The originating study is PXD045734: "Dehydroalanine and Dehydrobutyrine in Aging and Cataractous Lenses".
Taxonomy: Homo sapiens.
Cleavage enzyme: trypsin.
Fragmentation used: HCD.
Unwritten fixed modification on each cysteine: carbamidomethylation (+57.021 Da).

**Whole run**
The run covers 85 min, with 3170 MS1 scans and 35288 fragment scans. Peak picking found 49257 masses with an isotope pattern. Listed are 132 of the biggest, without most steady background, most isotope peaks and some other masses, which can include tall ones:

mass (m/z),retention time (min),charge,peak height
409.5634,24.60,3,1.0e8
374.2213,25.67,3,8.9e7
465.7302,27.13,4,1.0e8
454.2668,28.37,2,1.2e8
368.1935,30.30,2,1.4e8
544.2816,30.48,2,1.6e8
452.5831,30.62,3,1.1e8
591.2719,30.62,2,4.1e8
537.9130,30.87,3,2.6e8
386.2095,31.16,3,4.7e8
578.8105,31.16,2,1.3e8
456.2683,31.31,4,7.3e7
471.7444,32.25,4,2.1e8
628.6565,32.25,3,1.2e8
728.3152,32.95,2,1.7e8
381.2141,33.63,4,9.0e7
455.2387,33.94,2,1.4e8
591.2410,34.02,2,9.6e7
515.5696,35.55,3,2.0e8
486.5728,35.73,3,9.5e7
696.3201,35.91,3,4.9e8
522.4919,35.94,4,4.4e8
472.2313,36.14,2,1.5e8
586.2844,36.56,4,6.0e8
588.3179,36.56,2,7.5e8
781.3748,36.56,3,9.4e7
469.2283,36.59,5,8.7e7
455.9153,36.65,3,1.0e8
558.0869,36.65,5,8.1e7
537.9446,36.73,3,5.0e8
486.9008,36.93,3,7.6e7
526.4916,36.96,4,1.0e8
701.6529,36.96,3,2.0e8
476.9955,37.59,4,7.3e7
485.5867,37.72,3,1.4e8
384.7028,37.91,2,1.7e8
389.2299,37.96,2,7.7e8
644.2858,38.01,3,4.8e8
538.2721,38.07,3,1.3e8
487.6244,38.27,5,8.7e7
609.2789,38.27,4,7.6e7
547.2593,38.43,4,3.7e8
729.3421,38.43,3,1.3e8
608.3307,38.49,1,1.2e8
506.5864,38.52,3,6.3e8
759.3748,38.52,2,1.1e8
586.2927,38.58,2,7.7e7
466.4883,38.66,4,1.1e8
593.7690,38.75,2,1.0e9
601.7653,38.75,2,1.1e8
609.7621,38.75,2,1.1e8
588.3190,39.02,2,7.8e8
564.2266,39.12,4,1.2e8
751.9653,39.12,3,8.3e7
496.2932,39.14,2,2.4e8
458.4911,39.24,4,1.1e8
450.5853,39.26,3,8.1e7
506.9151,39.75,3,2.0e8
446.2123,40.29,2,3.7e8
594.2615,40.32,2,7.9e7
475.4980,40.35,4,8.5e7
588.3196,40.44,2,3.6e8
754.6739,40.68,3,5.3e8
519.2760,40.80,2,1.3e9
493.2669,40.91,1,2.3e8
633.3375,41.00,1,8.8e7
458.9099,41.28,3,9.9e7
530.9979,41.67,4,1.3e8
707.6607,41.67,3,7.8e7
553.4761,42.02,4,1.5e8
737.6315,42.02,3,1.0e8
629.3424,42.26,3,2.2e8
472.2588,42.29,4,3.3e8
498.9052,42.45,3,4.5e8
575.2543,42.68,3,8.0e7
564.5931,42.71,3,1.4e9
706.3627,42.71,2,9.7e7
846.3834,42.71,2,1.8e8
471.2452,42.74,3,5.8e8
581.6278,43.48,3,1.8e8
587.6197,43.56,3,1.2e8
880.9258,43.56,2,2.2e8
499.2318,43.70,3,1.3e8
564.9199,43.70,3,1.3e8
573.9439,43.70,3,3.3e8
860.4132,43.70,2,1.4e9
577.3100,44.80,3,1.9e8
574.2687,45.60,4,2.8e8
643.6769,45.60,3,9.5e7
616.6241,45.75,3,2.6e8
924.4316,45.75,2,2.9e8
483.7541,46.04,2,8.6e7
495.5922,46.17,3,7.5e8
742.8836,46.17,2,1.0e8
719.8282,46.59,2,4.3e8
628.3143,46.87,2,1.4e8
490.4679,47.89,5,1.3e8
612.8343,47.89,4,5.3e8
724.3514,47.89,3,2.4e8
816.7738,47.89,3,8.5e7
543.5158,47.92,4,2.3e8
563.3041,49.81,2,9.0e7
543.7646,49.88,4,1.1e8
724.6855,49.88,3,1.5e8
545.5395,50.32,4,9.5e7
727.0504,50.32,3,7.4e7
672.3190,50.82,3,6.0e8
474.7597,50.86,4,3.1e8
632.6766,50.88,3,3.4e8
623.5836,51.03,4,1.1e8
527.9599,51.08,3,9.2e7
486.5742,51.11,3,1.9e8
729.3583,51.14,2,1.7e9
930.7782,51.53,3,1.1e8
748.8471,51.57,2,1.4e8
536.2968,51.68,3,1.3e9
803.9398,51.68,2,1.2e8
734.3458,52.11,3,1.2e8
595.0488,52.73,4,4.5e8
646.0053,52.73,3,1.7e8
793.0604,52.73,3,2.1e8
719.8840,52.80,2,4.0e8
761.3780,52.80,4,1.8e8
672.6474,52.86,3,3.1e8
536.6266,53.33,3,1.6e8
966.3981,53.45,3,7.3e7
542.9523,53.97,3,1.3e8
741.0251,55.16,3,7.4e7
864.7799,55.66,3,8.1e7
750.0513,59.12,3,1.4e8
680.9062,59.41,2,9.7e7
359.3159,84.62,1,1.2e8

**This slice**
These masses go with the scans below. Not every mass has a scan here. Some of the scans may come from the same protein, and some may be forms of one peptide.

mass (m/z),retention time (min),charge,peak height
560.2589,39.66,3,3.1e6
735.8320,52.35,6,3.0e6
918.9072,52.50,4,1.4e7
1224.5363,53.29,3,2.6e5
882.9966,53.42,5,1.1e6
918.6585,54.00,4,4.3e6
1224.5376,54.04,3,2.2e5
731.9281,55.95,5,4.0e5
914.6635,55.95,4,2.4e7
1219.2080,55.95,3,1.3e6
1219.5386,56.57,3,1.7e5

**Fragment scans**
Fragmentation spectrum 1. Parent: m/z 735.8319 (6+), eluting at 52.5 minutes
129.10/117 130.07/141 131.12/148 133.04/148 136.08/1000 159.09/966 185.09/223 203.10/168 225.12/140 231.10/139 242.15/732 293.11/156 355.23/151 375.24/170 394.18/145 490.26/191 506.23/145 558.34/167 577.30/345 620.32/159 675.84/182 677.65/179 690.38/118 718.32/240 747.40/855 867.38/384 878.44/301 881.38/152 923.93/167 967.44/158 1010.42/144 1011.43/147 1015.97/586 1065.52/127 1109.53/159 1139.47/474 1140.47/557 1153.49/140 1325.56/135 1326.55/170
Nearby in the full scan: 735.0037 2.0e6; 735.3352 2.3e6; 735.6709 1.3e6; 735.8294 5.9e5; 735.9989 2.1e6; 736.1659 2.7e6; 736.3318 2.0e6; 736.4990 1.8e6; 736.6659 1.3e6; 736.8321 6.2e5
Peak assignments: 394.18 -> y3 +SCK; 867.38 -> y13 2+; 923.93 -> y14 2+ +I; 967.44 -> y15 2+ +S; 1015.97 -> y16 2+ +P; 677.65 -> y16 3+; 1153.49 -> y18 2+ +DC; 242.15 -> b2 +IQ; 355.23 -> b3 +I; 675.84 -> b12 2+; 129.10 -> y1-H2O; 225.12 -> b2-NH3; 133.04 -> Imm-C(cam); 136.08 -> Imm-Y
Leading candidate: IQIFEKGDFSGQMYETTEDCPSIMEQ[Deamidated]FHMREIHSCK
Conf.: 0.75
Other contenders: anything else (confidence 0.25)

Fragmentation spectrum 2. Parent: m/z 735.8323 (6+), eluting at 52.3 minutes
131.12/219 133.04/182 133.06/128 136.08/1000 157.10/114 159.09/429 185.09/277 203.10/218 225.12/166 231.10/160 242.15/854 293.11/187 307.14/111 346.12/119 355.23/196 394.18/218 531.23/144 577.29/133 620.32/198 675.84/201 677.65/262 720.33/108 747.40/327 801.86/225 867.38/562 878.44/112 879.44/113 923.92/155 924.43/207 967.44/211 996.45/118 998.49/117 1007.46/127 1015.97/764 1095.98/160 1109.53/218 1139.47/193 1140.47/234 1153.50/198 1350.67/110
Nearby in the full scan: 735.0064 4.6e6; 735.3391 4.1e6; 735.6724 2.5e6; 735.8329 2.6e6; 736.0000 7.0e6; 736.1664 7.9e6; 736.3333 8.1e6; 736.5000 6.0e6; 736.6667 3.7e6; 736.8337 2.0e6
Peak assignments: 307.14 -> y2 +CK; 394.18 -> y3 +S; 531.23 -> y4 +H; 801.86 -> y12 2+; 867.38 -> y13 2+ +M; 923.92 -> y14 2+ +I; 967.44 -> y15 2+ +S; 1015.97 -> y16 2+ +P; 677.65 -> y16 3+; 1095.98 -> y17 2+ +C; 1153.50 -> y18 2+ +D; 242.15 -> b2 +IQ; 355.23 -> b3 +I; 1350.67 -> b12; 675.84 -> b12 2+; 1007.46 -> y16-NH3 2+; 225.12 -> b2-NH3; 157.10 -> int PS-CO; 185.09 -> int PS; 203.10 -> int TT; 231.10 -> int ET; 293.11 -> int YE; 346.12 -> int TED; 133.04 -> Imm-C(cam); 136.08 -> Imm-Y; 924.43 -> y14 2+ 13C
Leading candidate: IQIFEKGDFSGQMYETTEDCPSIMEQ[Deamidated]FHMREIHSCK
Conf.: 0.80
Other contenders: anything else (confidence 0.20)

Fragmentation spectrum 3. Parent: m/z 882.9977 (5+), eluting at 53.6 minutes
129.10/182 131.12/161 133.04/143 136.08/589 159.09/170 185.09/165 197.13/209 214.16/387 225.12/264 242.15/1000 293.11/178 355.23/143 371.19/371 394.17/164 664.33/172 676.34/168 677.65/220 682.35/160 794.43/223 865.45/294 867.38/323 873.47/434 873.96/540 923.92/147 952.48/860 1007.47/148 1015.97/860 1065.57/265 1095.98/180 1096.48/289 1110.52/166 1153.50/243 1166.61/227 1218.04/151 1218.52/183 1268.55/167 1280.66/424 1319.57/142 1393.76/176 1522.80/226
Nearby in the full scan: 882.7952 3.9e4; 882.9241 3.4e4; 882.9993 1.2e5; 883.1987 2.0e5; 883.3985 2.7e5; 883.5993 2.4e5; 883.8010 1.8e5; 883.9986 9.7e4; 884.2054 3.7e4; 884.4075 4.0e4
Peak assignments: 394.17 -> y3 +SCK; 867.38 -> y13 2+; 923.92 -> y14 2+ +I; 1015.97 -> y16 2+ +PS; 677.65 -> y16 3+; 1095.98 -> y17 2+ +C; 1153.50 -> y18 2+ +D; 1268.55 -> y20 2+ +TE; 242.15 -> b2 +IQ; 355.23 -> b3 +I; 129.10 -> y1-H2O; 225.12 -> b2-NH3; 214.16 -> a2; 185.09 -> int PS; 293.11 -> int YE; 133.04 -> Imm-C(cam); 136.08 -> Imm-Y; 1096.48 -> y17 2+ 13C
Leading candidate: IQIFEKGDFSGQMYETTEDCPSIMEQ[Deamidated]FHMREIHSCK at M+1
Conf.: 0.85
Other contenders: anything else (confidence 0.15)

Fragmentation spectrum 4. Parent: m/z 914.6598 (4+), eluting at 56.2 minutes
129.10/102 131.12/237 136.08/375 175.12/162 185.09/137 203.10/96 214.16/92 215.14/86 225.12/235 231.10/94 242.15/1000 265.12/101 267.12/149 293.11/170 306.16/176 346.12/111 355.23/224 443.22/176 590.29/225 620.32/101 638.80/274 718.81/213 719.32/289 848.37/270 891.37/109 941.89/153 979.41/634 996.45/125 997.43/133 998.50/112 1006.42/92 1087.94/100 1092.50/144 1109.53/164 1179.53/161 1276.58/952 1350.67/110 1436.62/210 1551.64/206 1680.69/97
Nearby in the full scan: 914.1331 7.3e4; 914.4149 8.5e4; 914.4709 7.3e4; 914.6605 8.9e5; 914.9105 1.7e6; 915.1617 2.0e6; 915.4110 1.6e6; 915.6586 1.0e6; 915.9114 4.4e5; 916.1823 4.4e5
Peak assignments: 175.12 -> y1 +R; 306.16 -> y2 +M; 443.22 -> y3 +H; 590.29 -> y4 +F; 719.32 -> y5 +Q[Deamidated]; 848.37 -> y6 +E; 979.41 -> y7 +M; 1092.50 -> y8 +I; 1179.53 -> y9 +S; 1276.58 -> y10 +P; 638.80 -> y10 2+; 1436.62 -> y11 +C; 718.81 -> y11 2+; 1551.64 -> y12 +D; 1680.69 -> y13 +E; 891.37 -> y14 2+ +T; 941.89 -> y15 2+ +T; 1006.42 -> y16 2+ +E; 1087.94 -> y17 2+ +Y; 242.15 -> b2 +IQ; 355.23 -> b3 +I; 1350.67 -> b12; 225.12 -> b2-NH3; 214.16 -> a2; 185.09 -> int PS; 203.10 -> int TT; 231.10 -> int ET; 265.12 -> int YE-CO; 293.11 -> int YE; 346.12 -> int TED; 136.08 -> Imm-Y
Leading candidate: IQIFEKGDFSGQMYETTEDCPSIMEQ[Deamidated]FHMR
Conf.: 0.99
Other contenders: nothing close

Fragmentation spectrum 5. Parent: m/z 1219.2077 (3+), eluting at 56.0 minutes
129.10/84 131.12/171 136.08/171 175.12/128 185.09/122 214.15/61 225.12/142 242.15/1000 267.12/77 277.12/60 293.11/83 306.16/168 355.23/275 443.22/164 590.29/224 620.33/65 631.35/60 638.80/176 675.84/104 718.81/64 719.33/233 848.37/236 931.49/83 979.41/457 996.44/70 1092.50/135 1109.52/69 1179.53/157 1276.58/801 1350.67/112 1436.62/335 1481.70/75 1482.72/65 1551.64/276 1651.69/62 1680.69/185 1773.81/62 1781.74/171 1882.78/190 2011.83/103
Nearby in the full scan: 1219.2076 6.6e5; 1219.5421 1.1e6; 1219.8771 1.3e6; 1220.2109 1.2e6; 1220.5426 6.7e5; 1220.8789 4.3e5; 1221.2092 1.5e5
Same neutral mass as scan 4, at another charge and at about the same time. The peaks in common include scan 4's y8, y9, y10, y10 2+, y11, y11 2+, y12 and y13.
Peak assignments: 175.12 -> y1 +R; 306.16 -> y2 +M; 443.22 -> y3 +H; 590.29 -> y4 +F; 719.33 -> y5 +Q[Deamidated]; 848.37 -> y6 +E; 979.41 -> y7 +M; 1092.50 -> y8 +I; 1179.53 -> y9 +S; 1276.58 -> y10 +P; 638.80 -> y10 2+; 1436.62 -> y11 +C; 718.81 -> y11 2+; 1551.64 -> y12 +D; 1680.69 -> y13 +E; 1781.74 -> y14 +T; 1882.78 -> y15 +T; 2011.83 -> y16 +E; 242.15 -> b2 +IQ; 355.23 -> b3 +I; 631.35 -> b5 +FE; 931.49 -> b8 +KGD; 1350.67 -> b12; 675.84 -> b12 2+; 1481.70 -> b13 +M; 1773.81 -> b15 +YE; 225.12 -> b2-NH3; 214.15 -> a2; 185.09 -> int PS; 277.12 -> int FE; 293.11 -> int YE; 136.08 -> Imm-Y
Leading candidate: IQIFEKGDFSGQMYETTEDCPSIMEQ[Deamidated]FHMR
Conf.: 0.99
Other contenders: nothing close

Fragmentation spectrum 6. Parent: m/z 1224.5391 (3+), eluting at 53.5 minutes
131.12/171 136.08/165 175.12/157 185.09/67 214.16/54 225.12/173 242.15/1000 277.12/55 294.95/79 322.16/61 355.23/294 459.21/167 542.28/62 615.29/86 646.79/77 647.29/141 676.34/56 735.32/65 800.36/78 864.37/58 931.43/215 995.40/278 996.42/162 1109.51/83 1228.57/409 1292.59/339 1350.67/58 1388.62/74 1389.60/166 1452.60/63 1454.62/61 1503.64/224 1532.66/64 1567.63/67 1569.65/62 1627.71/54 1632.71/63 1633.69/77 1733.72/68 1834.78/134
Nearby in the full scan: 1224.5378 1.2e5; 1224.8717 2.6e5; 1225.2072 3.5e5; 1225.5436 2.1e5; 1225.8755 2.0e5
Against scan 4, this peptide measures about 15.99 Da heavier. The peaks in common include scan 4's b2, b3, b12 and y1. Shifted by that mass: scan 4's y3 to 459.21, y5 to 735.32, y6 to 864.37, y7 to 995.40, y10 to 1292.59.
Peak assignments: 175.12 -> y1 +R; 322.16 -> y2 +M[Oxidation]; 459.21 -> y3 +H; 735.32 -> y5 +Q[Deamidated]F; 864.37 -> y6 +E; 995.40 -> y7 +M; 1292.59 -> y10 +PSI; 646.79 -> y10 2+; 1452.60 -> y11 +C; 1567.63 -> y12 +D; 242.15 -> b2 +IQ; 355.23 -> b3 +I; 1350.67 -> b12; 542.28 -> y4-CH4SO; 1228.57 -> y10-CH4SO; 1503.64 -> y12-CH4SO; 1733.72 -> y14-CH4SO; 1834.78 -> y15-CH4SO; 225.12 -> b2-NH3; 214.16 -> a2; 185.09 -> int PS; 277.12 -> int FE; 136.08 -> Imm-Y
Leading candidate: IQIFEKGDFSGQMYETTEDCPSIMEQ[Deamidated]FHM[Oxidation]R
Conf.: 0.80
Other contenders: anything else (confidence 0.20)

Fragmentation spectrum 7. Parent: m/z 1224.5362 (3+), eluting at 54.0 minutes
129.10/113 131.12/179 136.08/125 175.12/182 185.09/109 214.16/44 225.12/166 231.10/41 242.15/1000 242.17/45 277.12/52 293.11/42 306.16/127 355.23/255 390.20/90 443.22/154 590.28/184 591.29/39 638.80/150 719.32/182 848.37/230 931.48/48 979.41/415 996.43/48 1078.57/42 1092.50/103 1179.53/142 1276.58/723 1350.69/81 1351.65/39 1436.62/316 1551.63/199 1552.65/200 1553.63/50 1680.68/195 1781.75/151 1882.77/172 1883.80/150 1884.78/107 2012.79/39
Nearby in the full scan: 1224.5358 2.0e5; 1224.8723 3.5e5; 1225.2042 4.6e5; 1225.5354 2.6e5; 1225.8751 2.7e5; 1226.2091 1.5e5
Against scan 4, this peptide measures about 15.98 Da heavier. Recurring here: that scan's y7, y8, y9, y10, y10 2+, y11, y12 and y13.
Peak assignments: 175.12 -> y1 +R; 306.16 -> y2 +M; 443.22 -> y3 +H; 590.28 -> y4 +F; 719.32 -> y5 +Q[Deamidated]; 848.37 -> y6 +E; 979.41 -> y7 +M; 1092.50 -> y8 +I; 1179.53 -> y9 +S; 1276.58 -> y10 +P; 638.80 -> y10 2+; 1436.62 -> y11 +C; 1551.63 -> y12 +D; 1680.68 -> y13 +E; 1781.75 -> y14 +T; 1882.77 -> y15 +T; 242.15 -> b2 +IQ; 355.23 -> b3 +I; 931.48 -> b8; 1078.57 -> b9 +F; 1350.69 -> b12 +SGQ; 225.12 -> b2-NH3; 214.16 -> a2; 185.09 -> int PS; 231.10 -> int ET; 277.12 -> int FE; 293.11 -> int YE; 390.20 -> int IFE; 136.08 -> Imm-Y
Leading candidate: IQIFEKGDFSGQM[Oxidation]YETTEDCPSIMEQ[Deamidated]FHMR
Conf.: 0.99
Other contenders: nothing close

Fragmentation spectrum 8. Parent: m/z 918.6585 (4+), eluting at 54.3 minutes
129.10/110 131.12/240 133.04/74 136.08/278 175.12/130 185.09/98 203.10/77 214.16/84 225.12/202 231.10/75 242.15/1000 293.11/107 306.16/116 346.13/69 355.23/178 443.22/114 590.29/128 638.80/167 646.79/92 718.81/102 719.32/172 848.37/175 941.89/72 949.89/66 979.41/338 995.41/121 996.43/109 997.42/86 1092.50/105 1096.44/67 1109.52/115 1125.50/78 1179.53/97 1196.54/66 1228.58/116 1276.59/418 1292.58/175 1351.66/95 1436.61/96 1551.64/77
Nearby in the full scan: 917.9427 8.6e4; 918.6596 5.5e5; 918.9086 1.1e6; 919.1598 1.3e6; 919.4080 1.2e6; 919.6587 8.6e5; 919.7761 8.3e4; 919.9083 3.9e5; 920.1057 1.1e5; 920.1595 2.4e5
Same neutral mass as scan 7, in a different charge state and at about the same time. Recurring here: scan 7's y6, y7, y8, y9, y10, y10 2+, y11 and y12.
Peak assignments: 175.12 -> y1 +R; 306.16 -> y2 +M; 443.22 -> y3 +H; 590.29 -> y4 +F; 719.32 -> y5 +Q[Deamidated]; 848.37 -> y6 +E; 979.41 -> y7 +M; 1092.50 -> y8 +I; 1179.53 -> y9 +S; 1276.59 -> y10 +P; 638.80 -> y10 2+; 1436.61 -> y11 +C; 718.81 -> y11 2+; 1551.64 -> y12 +D; 941.89 -> y15 2+ +TTE; 242.15 -> b2 +IQ; 355.23 -> b3 +I; 997.42 -> y16-H2O 2+; 225.12 -> b2-NH3; 214.16 -> a2; 185.09 -> int PS; 203.10 -> int TT; 231.10 -> int ET; 293.11 -> int YE; 346.13 -> int TED; 133.04 -> Imm-C(cam); 136.08 -> Imm-Y
Leading candidate: IQIFEKGDFSGQM[Oxidation]YETTEDCPSIMEQ[Deamidated]FHMR
Conf.: 0.99
Other contenders: nothing close

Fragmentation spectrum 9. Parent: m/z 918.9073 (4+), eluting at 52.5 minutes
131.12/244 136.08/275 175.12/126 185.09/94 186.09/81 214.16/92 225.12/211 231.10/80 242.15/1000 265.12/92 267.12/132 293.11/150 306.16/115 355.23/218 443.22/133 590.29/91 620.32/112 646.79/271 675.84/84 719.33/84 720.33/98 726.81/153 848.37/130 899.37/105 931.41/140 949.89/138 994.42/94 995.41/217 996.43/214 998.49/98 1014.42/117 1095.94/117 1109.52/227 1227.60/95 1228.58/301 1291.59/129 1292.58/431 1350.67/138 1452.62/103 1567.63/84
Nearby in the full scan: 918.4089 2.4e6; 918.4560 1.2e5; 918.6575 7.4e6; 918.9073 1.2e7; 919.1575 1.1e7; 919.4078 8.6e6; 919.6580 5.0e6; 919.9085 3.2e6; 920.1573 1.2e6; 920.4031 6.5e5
Peak assignments: 175.12 -> y1 +R; 306.16 -> y2 +M; 443.22 -> y3 +H; 590.29 -> y4 +F; 719.33 -> y5 +Q[Deamidated]; 848.37 -> y6 +E; 995.41 -> y7 +M[Oxidation]; 1292.58 -> y10 +PSI; 646.79 -> y10 2+; 1452.62 -> y11 +C; 726.81 -> y11 2+; 1567.63 -> y12 +D; 899.37 -> y14 2+ +TE; 949.89 -> y15 2+ +T; 1014.42 -> y16 2+ +E; 1095.94 -> y17 2+ +Y; 242.15 -> b2 +IQ; 355.23 -> b3 +I; 1350.67 -> b12; 675.84 -> b12 2+; 931.41 -> y7-CH4SO; 1228.58 -> y10-CH4SO; 225.12 -> b2-NH3; 214.16 -> a2; 185.09 -> int PS; 186.09 -> int GQ; 231.10 -> int ET; 265.12 -> int YE-CO; 293.11 -> int YE; 136.08 -> Imm-Y; 720.33 -> y5 13C
Leading candidate: IQIFEKGDFSGQMYETTEDCPSIM[Oxidation]EQ[Deamidated]FHMR at M+1
Conf.: 0.90
Other contenders: nothing close

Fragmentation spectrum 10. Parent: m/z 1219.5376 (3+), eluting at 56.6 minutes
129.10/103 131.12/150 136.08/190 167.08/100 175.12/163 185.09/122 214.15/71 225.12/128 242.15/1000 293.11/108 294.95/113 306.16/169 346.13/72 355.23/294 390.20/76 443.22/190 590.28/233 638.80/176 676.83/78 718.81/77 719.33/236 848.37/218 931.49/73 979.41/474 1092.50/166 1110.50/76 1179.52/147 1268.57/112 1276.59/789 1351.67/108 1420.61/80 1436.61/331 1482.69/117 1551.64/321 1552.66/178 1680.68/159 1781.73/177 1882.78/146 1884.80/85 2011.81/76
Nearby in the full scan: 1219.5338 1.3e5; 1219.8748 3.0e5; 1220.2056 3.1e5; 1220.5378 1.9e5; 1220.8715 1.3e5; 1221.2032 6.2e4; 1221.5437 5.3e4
Compared with scan 4, the neutral mass is about 0.98 Da heavier. The peaks in common include that scan's y8, y9, y10, y10 2+, y11, y11 2+, y12 and y13. Moved by the same mass: scan 4's b12 to 1351.67.
Peak assignments: 175.12 -> y1 +R; 306.16 -> y2 +M; 443.22 -> y3 +H; 590.28 -> y4 +F; 719.33 -> y5 +Q[Deamidated]; 848.37 -> y6 +E; 979.41 -> y7 +M; 1092.50 -> y8 +I; 1179.52 -> y9 +S; 1276.59 -> y10 +P; 638.80 -> y10 2+; 1436.61 -> y11 +C; 718.81 -> y11 2+; 1551.64 -> y12 +D; 1680.68 -> y13 +E; 1781.73 -> y14 +T; 1882.78 -> y15 +T; 2011.81 -> y16 +E; 242.15 -> b2 +IQ; 355.23 -> b3 +I; 931.49 -> b8; 1351.67 -> b12; 1482.69 -> b13 +M; 225.12 -> b2-NH3; 214.15 -> a2; 167.08 -> int PS-H2O; 185.09 -> int PS; 293.11 -> int YE; 346.13 -> int TED; 390.20 -> int IFE; 136.08 -> Imm-Y
Leading candidate: IQIFEKGDFSGQ[Deamidated]MYETTEDCPSIMEQ[Deamidated]FHMR
Conf.: 0.65
Other contenders: IQIFEKGDFSGQMYETTEDCPSIMEQ[Deamidated]FHMR at M+1 (confidence 0.30)
The 1 Da shift has two readings: isotope or deamidation.

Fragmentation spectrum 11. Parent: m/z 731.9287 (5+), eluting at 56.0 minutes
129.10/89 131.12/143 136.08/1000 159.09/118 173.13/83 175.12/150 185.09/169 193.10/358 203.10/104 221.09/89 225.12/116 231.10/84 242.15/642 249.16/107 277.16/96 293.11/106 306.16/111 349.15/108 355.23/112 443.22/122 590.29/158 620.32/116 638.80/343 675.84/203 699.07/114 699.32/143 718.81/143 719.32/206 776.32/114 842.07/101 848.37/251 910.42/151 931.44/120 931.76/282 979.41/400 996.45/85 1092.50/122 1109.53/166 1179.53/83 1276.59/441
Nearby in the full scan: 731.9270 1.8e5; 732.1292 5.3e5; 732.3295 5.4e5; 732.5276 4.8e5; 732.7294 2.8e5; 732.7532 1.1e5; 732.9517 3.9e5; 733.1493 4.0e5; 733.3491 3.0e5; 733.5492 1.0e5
The same neutral mass as scan 4, in a different charge state and at about the same time. The peaks in common include that scan's y5, y6, y7, y8, y9, y10, y10 2+ and y11 2+.
Peak assignments: 175.12 -> y1 +R; 306.16 -> y2 +M; 443.22 -> y3 +H; 590.29 -> y4 +F; 719.32 -> y5 +Q[Deamidated]; 848.37 -> y6 +E; 979.41 -> y7 +M; 1092.50 -> y8 +I; 1179.53 -> y9 +S; 1276.59 -> y10 +P; 638.80 -> y10 2+; 718.81 -> y11 2+ +C; 776.32 -> y12 2+ +D; 242.15 -> b2 +IQ; 355.23 -> b3 +I; 675.84 -> b12 2+; 225.12 -> b2-NH3; 185.09 -> int PS; 203.10 -> int TT; 231.10 -> int ET; 293.11 -> int YE; 136.08 -> Imm-Y
Leading candidate: IQIFEKGDFSGQMYETTEDCPSIMEQ[Deamidated]FHMR
Conf.: 0.99
Other contenders: nothing close

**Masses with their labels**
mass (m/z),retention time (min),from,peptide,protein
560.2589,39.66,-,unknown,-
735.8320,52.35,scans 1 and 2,IQIFEKGDFSGQMYETTEDCPSIMEQ[Deamidated]FHMREIHSCK (uncertain),"CRYGS, if the peptide is right"
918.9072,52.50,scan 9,IQIFEKGDFSGQMYETTEDCPSIM[Oxidation]EQ[Deamidated]FHMR at M+1,CRYGS
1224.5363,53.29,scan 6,IQIFEKGDFSGQMYETTEDCPSIMEQ[Deamidated]FHM[Oxidation]R (uncertain),"CRYGS, if the peptide is right"
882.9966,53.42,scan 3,IQIFEKGDFSGQMYETTEDCPSIMEQ[Deamidated]FHMREIHSCK at M+1,CRYGS
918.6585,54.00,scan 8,IQIFEKGDFSGQM[Oxidation]YETTEDCPSIMEQ[Deamidated]FHMR,CRYGS
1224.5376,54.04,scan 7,IQIFEKGDFSGQM[Oxidation]YETTEDCPSIMEQ[Deamidated]FHMR,CRYGS
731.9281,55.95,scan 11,IQIFEKGDFSGQMYETTEDCPSIMEQ[Deamidated]FHMR,CRYGS
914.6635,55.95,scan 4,IQIFEKGDFSGQMYETTEDCPSIMEQ[Deamidated]FHMR,CRYGS
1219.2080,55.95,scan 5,IQIFEKGDFSGQMYETTEDCPSIMEQ[Deamidated]FHMR,CRYGS
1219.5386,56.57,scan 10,IQIFEKGDFSGQ[Deamidated]MYETTEDCPSIMEQ[Deamidated]FHMR (uncertain),CRYGS

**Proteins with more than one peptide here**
- Scans 3, 4, 5, 7, 8, 9, 10 and 11: 2 peptides of Gamma-crystallin S (CRYGS, P22914). These scans cover residues 96-131 of its 178 residues. Scans 1, 2 and 6 may belong here too.